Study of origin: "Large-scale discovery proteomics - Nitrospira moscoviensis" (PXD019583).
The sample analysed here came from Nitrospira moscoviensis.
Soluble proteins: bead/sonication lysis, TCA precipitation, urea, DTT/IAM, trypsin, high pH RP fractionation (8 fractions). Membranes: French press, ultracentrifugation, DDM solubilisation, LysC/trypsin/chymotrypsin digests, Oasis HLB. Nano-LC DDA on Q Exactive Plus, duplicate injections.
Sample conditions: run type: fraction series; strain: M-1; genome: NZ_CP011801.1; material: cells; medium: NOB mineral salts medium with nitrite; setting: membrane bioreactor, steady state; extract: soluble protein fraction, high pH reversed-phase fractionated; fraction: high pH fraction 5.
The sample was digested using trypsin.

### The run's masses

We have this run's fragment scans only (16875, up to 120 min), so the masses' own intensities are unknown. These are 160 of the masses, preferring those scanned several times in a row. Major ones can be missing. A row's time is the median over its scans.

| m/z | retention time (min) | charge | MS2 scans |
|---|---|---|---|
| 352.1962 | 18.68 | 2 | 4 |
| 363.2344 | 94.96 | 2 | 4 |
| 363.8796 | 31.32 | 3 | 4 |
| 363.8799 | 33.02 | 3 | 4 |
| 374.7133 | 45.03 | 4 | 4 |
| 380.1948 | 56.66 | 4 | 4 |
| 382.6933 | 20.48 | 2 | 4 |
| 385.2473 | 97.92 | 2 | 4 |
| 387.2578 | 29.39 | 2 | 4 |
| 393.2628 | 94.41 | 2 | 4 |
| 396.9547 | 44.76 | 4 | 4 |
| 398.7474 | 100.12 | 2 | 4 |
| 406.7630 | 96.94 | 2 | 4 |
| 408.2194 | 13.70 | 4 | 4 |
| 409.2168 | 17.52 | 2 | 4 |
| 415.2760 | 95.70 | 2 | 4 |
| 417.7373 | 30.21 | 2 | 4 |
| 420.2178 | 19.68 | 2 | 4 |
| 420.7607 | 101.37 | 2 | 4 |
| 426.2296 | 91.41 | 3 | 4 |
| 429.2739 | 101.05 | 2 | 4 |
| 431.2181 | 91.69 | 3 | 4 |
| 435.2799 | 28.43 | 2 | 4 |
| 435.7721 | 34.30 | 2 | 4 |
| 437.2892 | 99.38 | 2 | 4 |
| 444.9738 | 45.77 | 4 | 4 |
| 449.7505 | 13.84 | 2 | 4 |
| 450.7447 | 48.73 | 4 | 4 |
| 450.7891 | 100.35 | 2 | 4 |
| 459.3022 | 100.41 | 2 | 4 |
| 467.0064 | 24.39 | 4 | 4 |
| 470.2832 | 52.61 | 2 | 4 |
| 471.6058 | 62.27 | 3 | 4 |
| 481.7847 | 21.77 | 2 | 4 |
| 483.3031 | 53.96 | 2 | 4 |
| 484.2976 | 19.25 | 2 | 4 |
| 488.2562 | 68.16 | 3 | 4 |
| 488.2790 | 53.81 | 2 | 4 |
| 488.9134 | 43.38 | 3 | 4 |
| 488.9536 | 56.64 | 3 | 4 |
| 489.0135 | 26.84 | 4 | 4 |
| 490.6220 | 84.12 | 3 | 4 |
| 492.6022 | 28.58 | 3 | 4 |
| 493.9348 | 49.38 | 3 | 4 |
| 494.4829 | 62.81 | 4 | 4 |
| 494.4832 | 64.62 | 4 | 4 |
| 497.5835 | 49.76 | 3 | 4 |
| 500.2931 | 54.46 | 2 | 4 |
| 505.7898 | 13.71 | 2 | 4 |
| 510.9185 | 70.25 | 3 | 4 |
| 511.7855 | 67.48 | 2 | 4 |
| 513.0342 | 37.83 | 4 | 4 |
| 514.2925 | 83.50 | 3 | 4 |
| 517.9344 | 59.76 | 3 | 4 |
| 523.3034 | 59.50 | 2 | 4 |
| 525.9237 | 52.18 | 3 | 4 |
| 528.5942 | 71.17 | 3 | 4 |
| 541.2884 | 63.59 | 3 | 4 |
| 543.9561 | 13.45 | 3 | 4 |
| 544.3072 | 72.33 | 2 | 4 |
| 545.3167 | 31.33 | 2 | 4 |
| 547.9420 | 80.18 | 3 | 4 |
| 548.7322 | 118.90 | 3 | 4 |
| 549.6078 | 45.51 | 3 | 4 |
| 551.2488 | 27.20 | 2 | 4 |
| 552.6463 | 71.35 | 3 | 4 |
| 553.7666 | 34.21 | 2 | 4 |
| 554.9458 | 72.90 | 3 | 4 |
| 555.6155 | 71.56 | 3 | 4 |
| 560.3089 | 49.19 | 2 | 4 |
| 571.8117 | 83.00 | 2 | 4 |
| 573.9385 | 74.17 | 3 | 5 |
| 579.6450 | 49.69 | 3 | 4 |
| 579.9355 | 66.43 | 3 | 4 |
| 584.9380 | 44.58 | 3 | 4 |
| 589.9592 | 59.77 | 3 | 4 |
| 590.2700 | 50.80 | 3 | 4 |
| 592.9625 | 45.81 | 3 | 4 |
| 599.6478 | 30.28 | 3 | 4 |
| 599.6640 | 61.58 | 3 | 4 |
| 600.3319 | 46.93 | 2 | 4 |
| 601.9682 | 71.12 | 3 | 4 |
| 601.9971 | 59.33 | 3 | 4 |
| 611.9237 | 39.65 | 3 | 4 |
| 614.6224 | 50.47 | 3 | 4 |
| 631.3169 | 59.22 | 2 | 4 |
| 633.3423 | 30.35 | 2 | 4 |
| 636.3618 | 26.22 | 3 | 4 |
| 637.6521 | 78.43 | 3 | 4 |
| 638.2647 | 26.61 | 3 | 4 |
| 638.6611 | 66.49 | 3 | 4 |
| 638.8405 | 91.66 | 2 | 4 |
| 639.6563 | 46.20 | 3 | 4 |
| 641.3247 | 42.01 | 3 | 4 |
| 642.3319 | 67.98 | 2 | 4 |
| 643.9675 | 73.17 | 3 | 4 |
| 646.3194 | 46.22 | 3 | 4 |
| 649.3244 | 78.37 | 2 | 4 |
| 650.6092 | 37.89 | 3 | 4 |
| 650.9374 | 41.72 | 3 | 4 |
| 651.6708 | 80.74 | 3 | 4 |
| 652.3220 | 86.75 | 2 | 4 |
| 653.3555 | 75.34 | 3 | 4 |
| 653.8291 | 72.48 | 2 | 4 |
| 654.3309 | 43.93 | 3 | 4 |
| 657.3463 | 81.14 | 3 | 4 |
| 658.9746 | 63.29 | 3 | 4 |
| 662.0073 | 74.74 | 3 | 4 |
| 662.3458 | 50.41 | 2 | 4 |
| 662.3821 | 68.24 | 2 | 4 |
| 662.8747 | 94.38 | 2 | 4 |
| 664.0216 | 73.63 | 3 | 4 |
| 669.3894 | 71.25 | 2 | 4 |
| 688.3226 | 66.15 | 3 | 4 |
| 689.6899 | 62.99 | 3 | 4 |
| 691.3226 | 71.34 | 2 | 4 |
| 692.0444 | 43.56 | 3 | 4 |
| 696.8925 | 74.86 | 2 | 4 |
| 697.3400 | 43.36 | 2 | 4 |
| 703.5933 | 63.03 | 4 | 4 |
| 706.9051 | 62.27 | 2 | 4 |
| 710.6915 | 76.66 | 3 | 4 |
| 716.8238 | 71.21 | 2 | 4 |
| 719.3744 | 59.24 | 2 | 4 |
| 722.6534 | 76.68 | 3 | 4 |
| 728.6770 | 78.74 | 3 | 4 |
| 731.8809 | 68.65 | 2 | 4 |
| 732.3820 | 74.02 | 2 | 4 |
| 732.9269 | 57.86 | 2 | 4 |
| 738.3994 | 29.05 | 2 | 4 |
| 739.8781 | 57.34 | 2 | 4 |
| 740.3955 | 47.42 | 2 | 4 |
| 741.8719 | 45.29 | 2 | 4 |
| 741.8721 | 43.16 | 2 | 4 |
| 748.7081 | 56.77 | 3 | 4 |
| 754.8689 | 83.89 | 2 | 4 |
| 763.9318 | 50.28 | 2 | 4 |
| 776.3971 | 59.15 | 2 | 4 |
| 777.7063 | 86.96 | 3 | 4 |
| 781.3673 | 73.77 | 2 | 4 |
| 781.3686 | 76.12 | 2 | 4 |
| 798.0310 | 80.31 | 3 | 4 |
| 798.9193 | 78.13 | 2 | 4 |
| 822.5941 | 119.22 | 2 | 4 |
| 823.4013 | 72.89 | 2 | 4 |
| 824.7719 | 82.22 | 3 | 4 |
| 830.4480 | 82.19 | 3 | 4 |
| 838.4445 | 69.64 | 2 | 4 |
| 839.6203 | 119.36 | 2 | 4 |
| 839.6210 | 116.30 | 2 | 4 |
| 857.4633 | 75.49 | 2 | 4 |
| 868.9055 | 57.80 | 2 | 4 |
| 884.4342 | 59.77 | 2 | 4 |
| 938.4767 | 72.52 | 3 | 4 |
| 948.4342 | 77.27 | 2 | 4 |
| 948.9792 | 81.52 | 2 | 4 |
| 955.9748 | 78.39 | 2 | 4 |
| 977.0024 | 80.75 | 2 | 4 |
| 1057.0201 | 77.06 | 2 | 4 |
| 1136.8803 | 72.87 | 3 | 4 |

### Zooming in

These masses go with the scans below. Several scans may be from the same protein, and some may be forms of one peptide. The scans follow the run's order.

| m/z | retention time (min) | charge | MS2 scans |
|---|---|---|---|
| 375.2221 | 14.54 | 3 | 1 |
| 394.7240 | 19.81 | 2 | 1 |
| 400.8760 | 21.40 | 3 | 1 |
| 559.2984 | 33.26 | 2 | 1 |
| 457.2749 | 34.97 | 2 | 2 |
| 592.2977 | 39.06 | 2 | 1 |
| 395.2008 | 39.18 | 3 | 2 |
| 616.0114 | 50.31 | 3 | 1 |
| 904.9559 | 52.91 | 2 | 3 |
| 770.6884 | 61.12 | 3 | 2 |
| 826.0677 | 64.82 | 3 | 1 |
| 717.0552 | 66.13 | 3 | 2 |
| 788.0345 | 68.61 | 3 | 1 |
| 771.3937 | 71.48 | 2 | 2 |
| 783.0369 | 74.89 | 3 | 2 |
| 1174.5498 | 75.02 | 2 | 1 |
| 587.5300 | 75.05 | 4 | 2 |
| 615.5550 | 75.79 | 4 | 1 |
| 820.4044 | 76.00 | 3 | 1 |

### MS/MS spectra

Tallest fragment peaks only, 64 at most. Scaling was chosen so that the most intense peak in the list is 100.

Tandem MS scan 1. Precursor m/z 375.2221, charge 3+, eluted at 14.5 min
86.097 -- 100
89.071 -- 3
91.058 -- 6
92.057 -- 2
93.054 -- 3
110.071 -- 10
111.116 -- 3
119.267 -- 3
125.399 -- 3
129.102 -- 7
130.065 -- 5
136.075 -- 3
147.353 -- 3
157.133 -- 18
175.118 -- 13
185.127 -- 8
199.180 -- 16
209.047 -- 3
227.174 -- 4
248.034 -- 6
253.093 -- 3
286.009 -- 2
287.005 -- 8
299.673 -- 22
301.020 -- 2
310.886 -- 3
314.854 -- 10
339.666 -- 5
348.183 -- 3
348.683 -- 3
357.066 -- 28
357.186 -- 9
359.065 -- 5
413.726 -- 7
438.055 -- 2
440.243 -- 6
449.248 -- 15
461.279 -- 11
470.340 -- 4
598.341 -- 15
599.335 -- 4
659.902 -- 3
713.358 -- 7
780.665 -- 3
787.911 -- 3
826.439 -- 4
Assignment: ILALDHGTKR
Confidence in the match: 0.99
Next best: -
Source protein: Putative pre-16S rRNA nuclease (yqgF, A0A0K2GDI2)
Peak assignments:
86.10: L/I immonium
110.07: H immonium
157.13: int(LA-CO)
175.12: y_1
185.13: int(LA)
199.18: a_2
227.17: b_2
253.09: int(DH)
299.67: y_5(2+)
348.18: y_6-H2O(2+)
357.19: y_6(2+)
413.73: y_7(2+)
440.24: y_8-H2O(2+)
449.25: y_8(2+)
461.28: y_4
598.34: y_5
713.36: y_6
826.44: y_7

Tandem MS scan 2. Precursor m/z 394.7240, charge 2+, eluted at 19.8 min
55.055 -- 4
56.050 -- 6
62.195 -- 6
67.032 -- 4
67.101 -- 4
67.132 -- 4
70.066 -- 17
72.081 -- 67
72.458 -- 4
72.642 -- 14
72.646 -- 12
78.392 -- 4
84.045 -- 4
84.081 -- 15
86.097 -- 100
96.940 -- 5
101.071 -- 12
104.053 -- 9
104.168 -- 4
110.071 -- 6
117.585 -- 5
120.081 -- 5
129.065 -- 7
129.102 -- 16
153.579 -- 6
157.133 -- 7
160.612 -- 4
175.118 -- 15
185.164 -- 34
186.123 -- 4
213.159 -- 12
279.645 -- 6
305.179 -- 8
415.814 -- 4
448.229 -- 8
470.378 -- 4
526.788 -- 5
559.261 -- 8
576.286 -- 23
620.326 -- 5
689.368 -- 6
Assignment: IVQAMAR
Confidence in the match: 0.80
Next best: anything else (0.20)
Source protein: Putative NADH-quinone oxidoreductase, subunit L (NITMOv2_3007, A0A0K2GFQ2), if the peptide is right
Peak assignments:
72.08: V immonium
84.05: Q-NH3 immonium
86.10: L/I immonium
101.07: Q immonium
104.05: M immonium
175.12: y_1
185.16: a_2
213.16: b_2
448.23: y_4
559.26: y_5-NH3
576.29: y_5

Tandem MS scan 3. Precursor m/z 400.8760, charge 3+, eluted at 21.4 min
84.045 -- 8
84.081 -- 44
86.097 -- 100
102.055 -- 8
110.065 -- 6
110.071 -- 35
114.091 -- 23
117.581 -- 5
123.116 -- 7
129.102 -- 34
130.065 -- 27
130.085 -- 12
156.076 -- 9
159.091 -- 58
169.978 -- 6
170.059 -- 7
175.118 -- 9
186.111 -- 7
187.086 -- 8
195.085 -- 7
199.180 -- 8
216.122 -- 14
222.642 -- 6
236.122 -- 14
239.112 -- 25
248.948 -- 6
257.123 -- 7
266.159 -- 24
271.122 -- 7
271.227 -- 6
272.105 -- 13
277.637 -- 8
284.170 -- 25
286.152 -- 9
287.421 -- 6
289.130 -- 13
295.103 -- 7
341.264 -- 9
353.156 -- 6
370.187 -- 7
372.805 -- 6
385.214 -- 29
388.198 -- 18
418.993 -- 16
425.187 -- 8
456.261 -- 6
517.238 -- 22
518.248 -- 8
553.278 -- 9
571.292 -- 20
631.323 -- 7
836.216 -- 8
Assignment: C(+57.02)KVEIWTHK
Confidence in the match: 0.99
Next best: -
Source protein: Putative pterin-4-alpha-carbinolamine dehydratase (NITMOv2_0037, A0A0K2G692)
Peak assignments:
84.05: E-H2O immonium
84.08: K-NH3 immonium
86.10: L/I immonium
102.06: E immonium
110.07: H immonium
129.10: y_1-H2O
130.09: y_1-NH3
159.09: W immonium
239.11: int(TH)
266.16: y_2-H2O
271.12: b_2-H2O
272.11: b_2-NH3
277.64: y_4-NH3(2+)
284.17: y_2
286.15: y_4(2+)
289.13: b_2
370.19: b_3-H2O
385.21: y_3
388.20: b_3
425.19: int(WTH)
517.24: b_4
553.28: y_4-H2O
571.29: y_4

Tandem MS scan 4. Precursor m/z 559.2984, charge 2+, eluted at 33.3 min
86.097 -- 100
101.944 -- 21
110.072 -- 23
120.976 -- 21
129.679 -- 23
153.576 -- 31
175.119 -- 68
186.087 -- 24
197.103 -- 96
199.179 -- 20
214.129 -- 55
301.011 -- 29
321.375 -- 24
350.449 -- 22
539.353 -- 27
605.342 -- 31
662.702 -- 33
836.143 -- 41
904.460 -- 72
Assignment: GRPAMPYGLR
Confidence in the match: 0.90
Next best: -
Source protein: Putative Peptidase M20 (NITMOv2_4593, A0A0K2GJ51)
Peak assignments:
86.10: L/I immonium
175.12: y_1
197.10: b_2-NH3
214.13: b_2
605.34: y_5
904.46: y_8

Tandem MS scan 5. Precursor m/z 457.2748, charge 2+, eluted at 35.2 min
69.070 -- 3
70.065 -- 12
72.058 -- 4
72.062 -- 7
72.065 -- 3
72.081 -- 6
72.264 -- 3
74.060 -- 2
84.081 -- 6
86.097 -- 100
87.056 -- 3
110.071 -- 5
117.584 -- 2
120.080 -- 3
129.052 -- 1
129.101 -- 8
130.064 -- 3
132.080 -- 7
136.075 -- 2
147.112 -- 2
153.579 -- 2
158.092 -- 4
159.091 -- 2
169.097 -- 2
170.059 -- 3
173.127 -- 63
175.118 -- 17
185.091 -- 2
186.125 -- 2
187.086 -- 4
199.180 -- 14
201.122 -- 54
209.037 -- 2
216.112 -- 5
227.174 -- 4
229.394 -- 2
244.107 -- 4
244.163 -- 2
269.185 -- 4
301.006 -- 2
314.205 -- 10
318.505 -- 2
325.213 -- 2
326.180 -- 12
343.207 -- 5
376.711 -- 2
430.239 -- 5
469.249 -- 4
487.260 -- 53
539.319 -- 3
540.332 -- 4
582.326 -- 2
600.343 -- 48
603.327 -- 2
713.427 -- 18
Assignment: SLILGSPAR
Confidence in the match: 0.99
Next best: -
Source protein: Protein YrdA (yrdA, A0A0K2G6T3)
Peak assignments:
70.07: P immonium
86.10: L/I immonium
158.09: y_1-NH3
169.10: int(PA)
173.13: a_2
175.12: y_1
185.09: int(SP)
199.18: int(LI-CO)
201.12: b_2
227.17: int(LI)
314.21: b_3
326.18: y_3-NH3
343.21: y_3
430.24: y_4
469.25: y_5-H2O
487.26: y_5
600.34: y_6
713.43: y_7

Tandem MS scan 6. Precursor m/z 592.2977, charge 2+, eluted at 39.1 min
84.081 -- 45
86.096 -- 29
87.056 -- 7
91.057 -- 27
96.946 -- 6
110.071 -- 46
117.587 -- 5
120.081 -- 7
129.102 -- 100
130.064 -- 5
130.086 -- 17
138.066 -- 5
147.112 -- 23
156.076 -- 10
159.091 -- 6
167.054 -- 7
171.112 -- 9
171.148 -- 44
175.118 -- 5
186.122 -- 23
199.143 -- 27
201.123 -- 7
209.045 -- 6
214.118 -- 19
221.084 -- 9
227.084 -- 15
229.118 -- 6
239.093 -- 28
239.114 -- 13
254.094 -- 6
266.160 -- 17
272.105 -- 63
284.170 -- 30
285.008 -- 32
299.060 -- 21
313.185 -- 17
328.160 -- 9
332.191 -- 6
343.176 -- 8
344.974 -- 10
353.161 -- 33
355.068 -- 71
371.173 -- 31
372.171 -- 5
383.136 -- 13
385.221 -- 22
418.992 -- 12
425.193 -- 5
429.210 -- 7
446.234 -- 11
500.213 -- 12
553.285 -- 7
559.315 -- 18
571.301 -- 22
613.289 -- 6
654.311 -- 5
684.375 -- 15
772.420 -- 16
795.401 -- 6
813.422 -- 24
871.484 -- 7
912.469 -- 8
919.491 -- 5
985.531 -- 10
Against scan 3, the neutral mass is about 17.03 Da lighter. Shared peaks include scan 3's y_2, y_3 and y_4. Moved by the same mass: scan 3's b_2 to 272.11, b_3 to 371.17, b_4 to 500.21.
Assignment: C(+39.99)KVEIWTHK
Confidence in the match: 0.75
Next best: anything else (0.25)
Source protein: Putative pterin-4-alpha-carbinolamine dehydratase (NITMOv2_0037, A0A0K2G692), if the peptide is right
Peak assignments:
84.08: K-NH3 immonium
86.10: L/I immonium
110.07: H immonium
129.10: y_1-H2O
130.09: y_1-NH3
147.11: y_1
159.09: W immonium
254.09: b_2-H2O
266.16: y_2-H2O
272.11: b_2
284.17: y_2
343.18: a_3
353.16: b_3-H2O
371.17: b_3
385.22: y_3
425.19: int(WTH)
429.21: int(EIW)
500.21: b_4
553.29: y_4-H2O
571.30: y_4
684.38: y_5
795.40: y_6-H2O
813.42: y_6

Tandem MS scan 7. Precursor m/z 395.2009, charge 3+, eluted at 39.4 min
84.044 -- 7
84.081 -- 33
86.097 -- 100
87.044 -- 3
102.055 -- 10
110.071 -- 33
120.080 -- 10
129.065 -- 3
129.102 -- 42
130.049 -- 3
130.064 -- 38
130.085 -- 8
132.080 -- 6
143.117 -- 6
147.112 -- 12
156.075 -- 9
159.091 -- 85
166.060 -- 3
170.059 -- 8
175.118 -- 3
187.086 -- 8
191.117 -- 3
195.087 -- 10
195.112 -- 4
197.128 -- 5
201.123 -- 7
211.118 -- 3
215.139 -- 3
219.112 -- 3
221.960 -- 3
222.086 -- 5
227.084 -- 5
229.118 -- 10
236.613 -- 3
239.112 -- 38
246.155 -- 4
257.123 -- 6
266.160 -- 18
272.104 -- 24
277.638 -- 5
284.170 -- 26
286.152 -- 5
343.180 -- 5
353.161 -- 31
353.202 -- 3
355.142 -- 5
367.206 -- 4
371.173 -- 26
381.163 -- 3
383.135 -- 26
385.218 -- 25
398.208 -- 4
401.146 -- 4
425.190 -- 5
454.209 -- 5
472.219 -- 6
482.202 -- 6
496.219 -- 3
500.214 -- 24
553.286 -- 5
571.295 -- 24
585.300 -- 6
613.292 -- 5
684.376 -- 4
Against scan 3, this peptide measures about 17.03 Da lighter. Shared peaks include that scan's y_2, y_3, y_4 and y_4(2+). Shifted by that mass: that scan's b_2 to 272.10, b_3 to 371.17, b_4 to 500.21.
Assignment: C(+39.99)KVEIWTHK
Confidence in the match: 0.75
Next best: anything else (0.25)
Source protein: Putative pterin-4-alpha-carbinolamine dehydratase (NITMOv2_0037, A0A0K2G692), if the peptide is right
Peak assignments:
84.04: E-H2O immonium
84.08: K-NH3 immonium
86.10: L/I immonium
102.06: E immonium
110.07: H immonium
129.10: y_1-H2O
130.09: y_1-NH3
147.11: y_1
159.09: W immonium
201.12: int(VE-CO)
211.12: int(TH-CO)
229.12: int(VE)
239.11: int(TH)
266.16: y_2-H2O
272.10: b_2
277.64: y_4-NH3(2+)
284.17: y_2
286.15: y_4(2+)
343.18: a_3
353.16: b_3-H2O
367.21: y_3-H2O
371.17: b_3
385.22: y_3
398.21: y_6-H2O(2+)
425.19: int(WTH)
472.22: a_4
482.20: b_4-H2O
500.21: b_4
553.29: y_4-H2O
571.30: y_4
585.30: a_5
613.29: b_5
684.38: y_5

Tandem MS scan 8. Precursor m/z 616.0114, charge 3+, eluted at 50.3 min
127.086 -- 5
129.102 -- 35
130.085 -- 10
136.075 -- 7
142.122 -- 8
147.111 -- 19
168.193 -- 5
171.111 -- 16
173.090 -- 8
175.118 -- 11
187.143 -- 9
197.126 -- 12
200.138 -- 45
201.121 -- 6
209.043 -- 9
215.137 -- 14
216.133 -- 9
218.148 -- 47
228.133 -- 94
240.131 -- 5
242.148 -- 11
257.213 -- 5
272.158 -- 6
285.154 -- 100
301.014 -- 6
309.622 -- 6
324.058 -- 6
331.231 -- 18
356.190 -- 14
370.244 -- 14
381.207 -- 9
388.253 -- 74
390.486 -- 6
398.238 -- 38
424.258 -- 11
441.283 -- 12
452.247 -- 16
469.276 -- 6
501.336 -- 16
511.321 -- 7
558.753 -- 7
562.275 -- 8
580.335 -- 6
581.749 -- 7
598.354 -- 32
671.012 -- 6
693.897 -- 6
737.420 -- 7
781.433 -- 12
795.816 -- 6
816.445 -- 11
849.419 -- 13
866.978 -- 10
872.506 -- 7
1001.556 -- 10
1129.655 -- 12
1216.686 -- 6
Assignment: ITASSGLSKEEVEKLVR
Confidence in the match: 0.90
Next best: -
Source protein: Chaperone protein DnaK (dnaK, A0A0K2GDF1)
Peak assignments:
175.12: y_1
187.14: a_2
197.13: b_2-H2O
215.14: b_2
370.24: y_3-NH3
693.90: y_12(2+)
737.42: y_13(2+)
816.45: y_15(2+)
866.98: y_16(2+)
872.51: y_7
1001.56: y_8
1129.66: y_9
1216.69: y_10

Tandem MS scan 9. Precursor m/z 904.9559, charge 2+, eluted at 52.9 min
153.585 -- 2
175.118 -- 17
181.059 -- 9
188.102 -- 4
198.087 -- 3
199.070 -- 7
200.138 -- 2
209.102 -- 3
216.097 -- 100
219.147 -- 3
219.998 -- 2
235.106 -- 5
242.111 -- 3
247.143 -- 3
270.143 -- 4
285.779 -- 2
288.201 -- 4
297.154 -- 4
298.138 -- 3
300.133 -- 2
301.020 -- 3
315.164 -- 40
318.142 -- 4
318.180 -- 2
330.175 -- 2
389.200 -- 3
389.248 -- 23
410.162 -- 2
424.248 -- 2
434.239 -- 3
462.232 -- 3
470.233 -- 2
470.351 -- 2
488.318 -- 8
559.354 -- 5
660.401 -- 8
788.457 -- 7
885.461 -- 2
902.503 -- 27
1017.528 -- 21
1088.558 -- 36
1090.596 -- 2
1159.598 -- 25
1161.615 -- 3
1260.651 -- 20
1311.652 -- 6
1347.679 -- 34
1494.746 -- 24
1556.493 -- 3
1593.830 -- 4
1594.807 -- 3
Assignment: SQVFSTAADNQTAVTIR
Confidence in the match: 0.99
Next best: -
Source protein: Chaperone protein DnaK (dnaK, A0A0K2GDF1)
Peak assignments:
175.12: y_1
188.10: a_2
198.09: b_2-H2O
199.07: b_2-NH3
216.10: b_2
219.15: int(VF-CO)
235.11: int(FS)
247.14: int(VF)
288.20: y_2
297.15: b_3-H2O
298.14: b_3-NH3
315.16: b_3
389.25: y_3
434.24: a_4
462.23: b_4
488.32: y_4
559.35: y_5
660.40: y_6
788.46: y_7
902.50: y_8
1017.53: y_9
1088.56: y_10
1159.60: y_11
1260.65: y_12
1347.68: y_13
1494.75: y_14

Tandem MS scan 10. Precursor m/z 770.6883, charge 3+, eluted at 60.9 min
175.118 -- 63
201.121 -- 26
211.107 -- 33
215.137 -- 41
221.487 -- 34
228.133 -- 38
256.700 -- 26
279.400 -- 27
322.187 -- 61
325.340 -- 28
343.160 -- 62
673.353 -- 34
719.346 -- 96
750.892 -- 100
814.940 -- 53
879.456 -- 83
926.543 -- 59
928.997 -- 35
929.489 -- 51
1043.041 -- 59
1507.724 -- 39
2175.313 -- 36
Assignment: not identified

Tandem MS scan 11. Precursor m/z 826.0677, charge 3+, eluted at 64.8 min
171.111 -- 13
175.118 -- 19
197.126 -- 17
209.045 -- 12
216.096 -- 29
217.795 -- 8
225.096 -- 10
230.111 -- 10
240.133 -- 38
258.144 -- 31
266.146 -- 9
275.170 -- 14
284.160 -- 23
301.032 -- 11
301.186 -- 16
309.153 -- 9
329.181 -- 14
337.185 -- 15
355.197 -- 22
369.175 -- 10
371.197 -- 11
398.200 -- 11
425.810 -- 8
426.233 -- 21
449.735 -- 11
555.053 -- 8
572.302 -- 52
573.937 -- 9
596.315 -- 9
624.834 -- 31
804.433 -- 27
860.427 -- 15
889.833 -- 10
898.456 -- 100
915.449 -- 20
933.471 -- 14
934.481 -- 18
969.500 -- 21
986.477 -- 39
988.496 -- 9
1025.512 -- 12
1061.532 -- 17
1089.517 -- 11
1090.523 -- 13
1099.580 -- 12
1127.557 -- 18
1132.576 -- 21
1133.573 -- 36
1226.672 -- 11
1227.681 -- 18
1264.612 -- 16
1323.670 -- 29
Assignment: KALEGTDAEAIESATQSLM(+15.99)AASHK via the M+1 peak
Confidence in the match: 0.90
Next best: -
Source protein: Chaperone protein DnaK (dnaK, A0A0K2GDF1)
Peak assignments:
371.20: y_3
596.32: y_6-CH4SO
860.43: y_8
915.45: b_9
986.48: b_10
988.50: y_9
1089.52: y_10
1090.52: y_10 iso1
1099.58: b_11

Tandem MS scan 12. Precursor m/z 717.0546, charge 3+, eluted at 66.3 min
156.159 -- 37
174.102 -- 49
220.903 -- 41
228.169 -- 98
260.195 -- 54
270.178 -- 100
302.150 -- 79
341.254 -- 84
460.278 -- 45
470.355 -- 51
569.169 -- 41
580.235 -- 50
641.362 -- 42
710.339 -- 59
Assignment: VKIPGFYDDVVEPTKAEIK via the M+1 peak
Confidence in the match: 0.60
Next best: anything else (0.40)
Source protein: Putative Peptidase M20 (NITMOv2_4593, A0A0K2GJ51), if the peptide is right
Peak assignments:
228.17: b_2
260.20: y_2
302.15: int(PGF)
341.25: b_3
460.28: y_4

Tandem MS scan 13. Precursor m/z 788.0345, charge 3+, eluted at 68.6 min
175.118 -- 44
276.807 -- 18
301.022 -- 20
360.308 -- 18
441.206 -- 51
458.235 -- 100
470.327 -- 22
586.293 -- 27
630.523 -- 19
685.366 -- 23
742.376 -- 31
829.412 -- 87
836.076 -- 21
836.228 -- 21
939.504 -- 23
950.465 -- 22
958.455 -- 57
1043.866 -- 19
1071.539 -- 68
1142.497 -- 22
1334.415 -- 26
Assignment: none found

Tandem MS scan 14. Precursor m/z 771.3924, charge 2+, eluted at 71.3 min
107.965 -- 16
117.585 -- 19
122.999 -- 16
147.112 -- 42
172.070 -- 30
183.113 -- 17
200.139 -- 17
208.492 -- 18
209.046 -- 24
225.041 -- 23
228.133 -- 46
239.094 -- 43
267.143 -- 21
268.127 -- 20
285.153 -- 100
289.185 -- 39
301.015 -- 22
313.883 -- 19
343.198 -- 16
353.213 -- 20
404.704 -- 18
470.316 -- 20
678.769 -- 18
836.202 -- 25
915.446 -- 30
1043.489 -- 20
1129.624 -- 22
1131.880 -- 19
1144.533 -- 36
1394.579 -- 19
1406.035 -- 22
Assignment: INGLTESDFYLAAK
Confidence in the match: 0.90
Next best: -
Source protein: Putative pterin-4-alpha-carbinolamine dehydratase (NITMOv2_0037, A0A0K2G692)
Peak assignments:
147.11: y_1
172.07: int(NG)
200.14: a_2
228.13: b_2
267.14: b_3-H2O
268.13: b_3-NH3
285.15: b_3
289.19: y_3
1043.49: y_9
1144.53: y_10

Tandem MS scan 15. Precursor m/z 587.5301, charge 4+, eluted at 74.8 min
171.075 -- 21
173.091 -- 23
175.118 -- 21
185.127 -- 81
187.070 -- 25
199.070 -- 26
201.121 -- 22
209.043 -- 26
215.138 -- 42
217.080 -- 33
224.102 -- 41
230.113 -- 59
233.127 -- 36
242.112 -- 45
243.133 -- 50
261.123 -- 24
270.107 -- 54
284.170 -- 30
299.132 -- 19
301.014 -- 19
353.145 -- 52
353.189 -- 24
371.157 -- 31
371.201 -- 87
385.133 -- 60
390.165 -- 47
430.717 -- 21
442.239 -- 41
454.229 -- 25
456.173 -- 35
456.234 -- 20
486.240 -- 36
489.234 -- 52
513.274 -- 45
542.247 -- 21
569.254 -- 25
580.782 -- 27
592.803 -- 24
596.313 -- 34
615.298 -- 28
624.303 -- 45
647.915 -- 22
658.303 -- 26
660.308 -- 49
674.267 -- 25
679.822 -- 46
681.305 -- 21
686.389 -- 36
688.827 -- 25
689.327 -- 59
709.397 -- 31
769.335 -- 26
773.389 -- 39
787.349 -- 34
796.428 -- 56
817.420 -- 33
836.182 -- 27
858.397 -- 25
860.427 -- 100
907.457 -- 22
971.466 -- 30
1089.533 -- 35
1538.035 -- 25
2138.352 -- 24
Assignment: ALEGTDAEAIESATQSLM(+15.99)AASHK
Confidence in the match: 0.99
Next best: -
Source protein: Chaperone protein DnaK (dnaK, A0A0K2GDF1)
Peak assignments:
173.09: int(AT)
185.13: b_2
187.07: int(EG)
199.07: int(TD-H2O)
201.12: int(SL)
215.14: int(LE-CO)
217.08: int(TD)
230.11: int(TQ)
243.13: int(LE)
261.12: int(LM(+15.99))
284.17: y_2
353.19: y_3-H2O
371.20: y_3
430.72: y_8(2+)
442.24: y_4
454.23: b_5-H2O
486.24: y_9-NH3(2+)
513.27: y_5
569.25: b_6-H2O
580.78: y_11(2+)
596.31: y_6-CH4SO
615.30: y_12-H2O(2+)
624.30: y_12(2+)
658.30: b_7
660.31: y_6
679.82: y_13-H2O(2+)
688.83: y_13(2+)
709.40: y_7-CH4SO
769.34: b_8-H2O
773.39: y_7
787.35: b_8
796.43: y_8-CH4SO
860.43: y_8
971.47: b_10
1089.53: y_10

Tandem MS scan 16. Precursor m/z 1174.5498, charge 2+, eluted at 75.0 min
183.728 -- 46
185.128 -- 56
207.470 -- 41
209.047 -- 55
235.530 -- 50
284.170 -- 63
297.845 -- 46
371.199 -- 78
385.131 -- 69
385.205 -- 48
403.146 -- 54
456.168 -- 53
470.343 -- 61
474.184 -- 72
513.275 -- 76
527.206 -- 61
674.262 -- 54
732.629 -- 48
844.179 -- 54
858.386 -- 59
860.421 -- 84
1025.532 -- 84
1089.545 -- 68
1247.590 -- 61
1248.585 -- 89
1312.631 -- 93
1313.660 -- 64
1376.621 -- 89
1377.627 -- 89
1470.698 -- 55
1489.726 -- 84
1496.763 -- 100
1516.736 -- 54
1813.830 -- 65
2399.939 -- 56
Assignment: ALEGTDAEAIESATQSLM(+15.99)AASHK via the M+1 peak
Confidence in the match: 0.90
Next best: -
Source protein: Chaperone protein DnaK (dnaK, A0A0K2GDF1)
Peak assignments:
185.13: b_2
284.17: y_2
371.20: b_4
385.21: int(AEAI)
403.15: int(EGTD)
513.28: y_5
858.39: b_9
860.42: y_8
1025.53: y_10-CH4SO
1089.55: y_10
1247.59: y_12
1248.59: y_12 iso1
1376.62: y_13
1377.63: y_13 iso1
1489.73: y_14
1496.76: y_15-CH4SO

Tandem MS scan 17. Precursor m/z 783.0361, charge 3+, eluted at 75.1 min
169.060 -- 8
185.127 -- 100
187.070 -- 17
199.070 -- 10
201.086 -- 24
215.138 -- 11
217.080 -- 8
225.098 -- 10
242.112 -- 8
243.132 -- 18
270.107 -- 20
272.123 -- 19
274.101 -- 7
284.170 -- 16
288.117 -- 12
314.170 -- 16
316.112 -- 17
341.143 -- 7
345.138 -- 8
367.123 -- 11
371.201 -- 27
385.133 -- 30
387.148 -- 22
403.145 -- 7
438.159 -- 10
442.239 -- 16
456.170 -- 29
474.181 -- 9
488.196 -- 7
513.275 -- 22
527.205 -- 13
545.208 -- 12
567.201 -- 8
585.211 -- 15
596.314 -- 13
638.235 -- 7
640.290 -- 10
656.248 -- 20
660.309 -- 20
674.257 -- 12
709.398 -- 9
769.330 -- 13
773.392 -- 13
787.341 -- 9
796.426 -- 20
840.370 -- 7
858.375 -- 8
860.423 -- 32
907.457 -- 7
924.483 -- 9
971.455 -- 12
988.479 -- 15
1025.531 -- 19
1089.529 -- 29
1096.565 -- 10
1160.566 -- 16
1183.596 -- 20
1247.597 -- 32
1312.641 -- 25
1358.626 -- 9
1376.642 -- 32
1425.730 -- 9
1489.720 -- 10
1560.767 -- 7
Same neutral mass as scan 15, at another charge and at about the same time. Recurring here: that scan's y_2, y_3, y_4, y_5, y_6, y_7, y_8 and y_10.
Assignment: ALEGTDAEAIESATQSLM(+15.99)AASHK
Confidence in the match: 0.99
Next best: -
Source protein: Chaperone protein DnaK (dnaK, A0A0K2GDF1)
Peak assignments:
169.06: int(EG-H2O)
185.13: b_2
187.07: int(EG)
199.07: int(TD-H2O)
201.09: int(AE)
215.14: int(LE-CO)
217.08: int(TD)
225.10: int(SH)
243.13: int(LE)
270.11: int(EGT-H2O)
272.12: int(AEA)
274.10: int(GTD)
284.17: y_2
288.12: int(EGT)
314.17: b_3
316.11: int(DAE)
345.14: int(GTDA)
371.20: y_3
387.15: int(DAEA)
403.15: int(EGTD)
442.24: y_4
513.28: y_5
596.31: y_6-CH4SO
640.29: b_7-H2O
660.31: y_6
709.40: y_7-CH4SO
769.33: b_8-H2O
773.39: y_7
787.34: b_8
796.43: y_8-CH4SO
840.37: b_9-H2O
858.38: b_9
860.42: y_8
924.48: y_9-CH4SO
971.46: b_10
988.48: y_9
1025.53: y_10-CH4SO
1089.53: y_10
1096.57: y_11-CH4SO
1160.57: y_11
1183.60: y_12-CH4SO
1247.60: y_12
1312.64: y_13-CH4SO
1358.63: y_13-H2O
1376.64: y_13
1425.73: y_14-CH4SO
1489.72: y_14
1560.77: y_15

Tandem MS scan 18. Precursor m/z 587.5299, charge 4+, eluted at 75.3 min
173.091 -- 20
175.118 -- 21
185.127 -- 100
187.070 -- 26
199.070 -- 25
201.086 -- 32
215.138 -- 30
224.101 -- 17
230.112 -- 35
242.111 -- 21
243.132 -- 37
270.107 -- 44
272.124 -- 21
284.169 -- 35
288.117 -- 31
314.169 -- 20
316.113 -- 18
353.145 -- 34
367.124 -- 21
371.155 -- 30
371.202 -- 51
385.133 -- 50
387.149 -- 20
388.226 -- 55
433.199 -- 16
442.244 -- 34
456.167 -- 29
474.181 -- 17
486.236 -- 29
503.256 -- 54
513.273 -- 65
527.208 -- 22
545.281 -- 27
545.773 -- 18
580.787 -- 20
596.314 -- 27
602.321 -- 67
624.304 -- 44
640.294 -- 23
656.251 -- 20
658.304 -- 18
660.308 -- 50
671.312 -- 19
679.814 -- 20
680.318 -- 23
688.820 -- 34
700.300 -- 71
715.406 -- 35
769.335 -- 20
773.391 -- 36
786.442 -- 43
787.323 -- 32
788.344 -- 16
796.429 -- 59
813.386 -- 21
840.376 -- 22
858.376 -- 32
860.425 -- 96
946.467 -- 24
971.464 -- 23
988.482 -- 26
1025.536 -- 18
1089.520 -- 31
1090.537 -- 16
Same precursor as scan 15 and at about the same time. The peaks in common include scan 15's y_5, y_6, y_7, y_8, y_10, y_11(2+), y_12(2+) and y_13(2+).
Assignment: ALEGTDAEAIESATQSLM(+15.99)AASHK
Confidence in the match: 0.99
Next best: -
Source protein: Chaperone protein DnaK (dnaK, A0A0K2GDF1)
Peak assignments:
173.09: int(AT)
185.13: b_2
187.07: int(EG)
201.09: int(AE)
215.14: int(LE-CO)
230.11: int(TQ)
243.13: int(LE)
270.11: int(EGT-H2O)
272.12: int(AEA)
284.17: y_2
288.12: int(EGT)
314.17: b_3
316.11: int(DAE)
371.20: y_3
387.15: int(DAEA)
442.24: y_4
486.24: y_9-NH3(2+)
513.27: y_5
580.79: y_11(2+)
596.31: y_6-CH4SO
624.30: y_12(2+)
640.29: b_7-H2O
658.30: b_7
660.31: y_6
679.81: y_13-H2O(2+)
680.32: y_13-NH3(2+)
688.82: y_13(2+)
769.34: b_8-H2O
773.39: y_7
796.43: y_8-CH4SO
840.38: b_9-H2O
858.38: b_9
860.43: y_8
971.46: b_10
988.48: y_9
1025.54: y_10-CH4SO
1089.52: y_10

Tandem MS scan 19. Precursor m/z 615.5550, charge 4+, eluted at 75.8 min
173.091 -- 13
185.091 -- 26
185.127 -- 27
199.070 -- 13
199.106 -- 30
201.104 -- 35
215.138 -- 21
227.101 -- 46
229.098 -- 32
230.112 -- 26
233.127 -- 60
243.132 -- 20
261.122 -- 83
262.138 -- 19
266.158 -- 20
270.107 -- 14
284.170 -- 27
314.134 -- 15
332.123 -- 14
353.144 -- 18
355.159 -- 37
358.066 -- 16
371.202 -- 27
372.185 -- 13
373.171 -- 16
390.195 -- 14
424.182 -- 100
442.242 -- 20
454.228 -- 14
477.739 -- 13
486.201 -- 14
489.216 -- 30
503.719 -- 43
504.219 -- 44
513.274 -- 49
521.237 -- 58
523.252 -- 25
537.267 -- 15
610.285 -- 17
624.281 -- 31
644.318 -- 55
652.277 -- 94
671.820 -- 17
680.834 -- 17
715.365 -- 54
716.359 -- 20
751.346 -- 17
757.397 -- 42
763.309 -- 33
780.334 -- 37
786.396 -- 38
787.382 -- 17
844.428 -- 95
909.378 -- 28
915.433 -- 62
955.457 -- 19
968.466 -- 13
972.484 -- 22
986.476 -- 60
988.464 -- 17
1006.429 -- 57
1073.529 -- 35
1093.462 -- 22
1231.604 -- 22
Compared with scan 15, the neutral mass is about 112.10 Da heavier. Shared peaks include scan 15's y_2, y_3, y_4 and y_5.
Assignment: KALEGTDAEAIESATQSLMAASHK
Confidence in the match: 0.99
Next best: -
Source protein: Chaperone protein DnaK (dnaK, A0A0K2GDF1)
Peak assignments:
230.11: int(AAS)
266.16: y_2-H2O
284.17: y_2
371.20: y_3
442.24: y_4
454.23: y_13(3+)
477.74: y_9-H2O(2+)
513.27: y_5
537.27: y_10(2+)
644.32: y_6
671.82: y_13-H2O(2+)
680.83: y_13(2+)
715.37: b_7
757.40: y_7
786.40: b_8
844.43: y_8
915.43: b_9
955.46: y_9-NH3
968.47: b_10-H2O
972.48: y_9
986.48: b_10
1073.53: y_10
1231.60: y_12

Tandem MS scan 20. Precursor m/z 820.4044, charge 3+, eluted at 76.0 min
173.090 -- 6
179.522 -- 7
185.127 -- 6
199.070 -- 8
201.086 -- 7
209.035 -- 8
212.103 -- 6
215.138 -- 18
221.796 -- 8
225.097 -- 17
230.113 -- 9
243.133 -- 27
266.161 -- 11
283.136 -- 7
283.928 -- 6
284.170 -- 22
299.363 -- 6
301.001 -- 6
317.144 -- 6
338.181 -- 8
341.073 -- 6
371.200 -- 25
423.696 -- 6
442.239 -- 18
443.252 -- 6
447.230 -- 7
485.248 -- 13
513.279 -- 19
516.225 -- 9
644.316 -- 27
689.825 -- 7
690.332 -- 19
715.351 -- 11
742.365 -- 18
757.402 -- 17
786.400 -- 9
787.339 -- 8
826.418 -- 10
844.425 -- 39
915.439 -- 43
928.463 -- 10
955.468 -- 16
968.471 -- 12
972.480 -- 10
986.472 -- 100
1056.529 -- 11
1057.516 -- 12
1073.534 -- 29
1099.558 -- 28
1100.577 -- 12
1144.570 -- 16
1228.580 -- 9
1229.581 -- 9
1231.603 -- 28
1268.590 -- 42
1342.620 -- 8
The same neutral mass as scan 19, at another charge and at about the same time. Recurring here: scan 19's y_4, y_5, y_6, y_7, y_8, y_9, y_10 and y_12.
Assignment: KALEGTDAEAIESATQSLMAASHK
Confidence in the match: 0.99
Next best: -
Source protein: Chaperone protein DnaK (dnaK, A0A0K2GDF1)
Peak assignments:
173.09: int(AT)
185.13: int(AL)
201.09: int(AE)
212.10: int(TQ-H2O)
225.10: int(SH)
230.11: int(TQ)
266.16: y_2-H2O
284.17: y_2
317.14: int(TQS)
371.20: y_3
442.24: y_4
513.28: y_5
644.32: y_6
715.35: b_7
757.40: y_7
786.40: b_8
826.42: y_8-H2O
844.43: y_8
915.44: b_9
955.47: y_9-NH3
968.47: b_10-H2O
972.48: y_9
986.47: b_10
1073.53: y_10
1099.56: b_11
1144.57: y_11
1231.60: y_12
1342.62: y_13-H2O
Further peaks fit a co-eluting peptide: IEQPDQSVAWFYR/2 at m/z 819.90, with b_2 243.13, y_2 338.18, y_3 485.25, y_5 742.37, y_7 928.46, y_10 1268.59

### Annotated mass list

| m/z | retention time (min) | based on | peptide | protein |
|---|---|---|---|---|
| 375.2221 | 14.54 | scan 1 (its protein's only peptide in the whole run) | ILALDHGTKR | yqgF (rests on one peptide) |
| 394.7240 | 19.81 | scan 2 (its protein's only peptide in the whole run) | IVQAMAR (uncertain) | Putative NADH-quinone oxidoreductase, subunit L (A0A0K2GFQ2), if the peptide is right (rests on one peptide) |
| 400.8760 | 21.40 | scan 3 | C(+57.02)KVEIWTHK | Putative pterin-4-alpha-carbinolamine dehydratase (A0A0K2G692) |
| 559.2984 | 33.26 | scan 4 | GRPAMPYGLR | Putative Peptidase M20 (A0A0K2GJ51) |
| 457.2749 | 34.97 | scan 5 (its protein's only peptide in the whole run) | SLILGSPAR | yrdA (rests on one peptide) |
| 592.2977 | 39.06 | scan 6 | C(+39.99)KVEIWTHK (uncertain) | Putative pterin-4-alpha-carbinolamine dehydratase (A0A0K2G692), if the peptide is right |
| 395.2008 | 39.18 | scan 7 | C(+39.99)KVEIWTHK (uncertain) | Putative pterin-4-alpha-carbinolamine dehydratase (A0A0K2G692), if the peptide is right |
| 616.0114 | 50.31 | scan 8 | ITASSGLSKEEVEKLVR | dnaK |
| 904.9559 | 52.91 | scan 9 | SQVFSTAADNQTAVTIR | dnaK |
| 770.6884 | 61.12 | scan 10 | unassigned | - |
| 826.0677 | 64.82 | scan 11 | KALEGTDAEAIESATQSLM(+15.99)AASHK via the M+1 peak | dnaK |
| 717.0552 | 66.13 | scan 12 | VKIPGFYDDVVEPTKAEIK via the M+1 peak (uncertain) | Putative Peptidase M20 (A0A0K2GJ51), if the peptide is right |
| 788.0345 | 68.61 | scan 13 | unassigned | - |
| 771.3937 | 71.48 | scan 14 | INGLTESDFYLAAK | Putative pterin-4-alpha-carbinolamine dehydratase (A0A0K2G692) |
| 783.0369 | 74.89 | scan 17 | ALEGTDAEAIESATQSLM(+15.99)AASHK | dnaK |
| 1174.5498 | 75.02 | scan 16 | ALEGTDAEAIESATQSLM(+15.99)AASHK via the M+1 peak | dnaK |
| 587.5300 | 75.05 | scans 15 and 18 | ALEGTDAEAIESATQSLM(+15.99)AASHK | dnaK |
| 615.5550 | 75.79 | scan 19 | KALEGTDAEAIESATQSLMAASHK | dnaK |
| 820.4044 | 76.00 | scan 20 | KALEGTDAEAIESATQSLMAASHK | dnaK |

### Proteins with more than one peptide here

- Scans 3 and 14: 2 peptides of Putative pterin-4-alpha-carbinolamine dehydratase (NITMOv2_0037, A0A0K2G692). These scans cover residues 81-103 of its 116 residues. Scans 6 and 7 may belong here too.
- Scans 8, 9, 11, 15, 16, 17, 18, 19 and 20: 4 peptides of Chaperone protein DnaK (dnaK, A0A0K2GDF1). These scans cover residues 418-434, 496-512 and 569-592 of its 639 residues.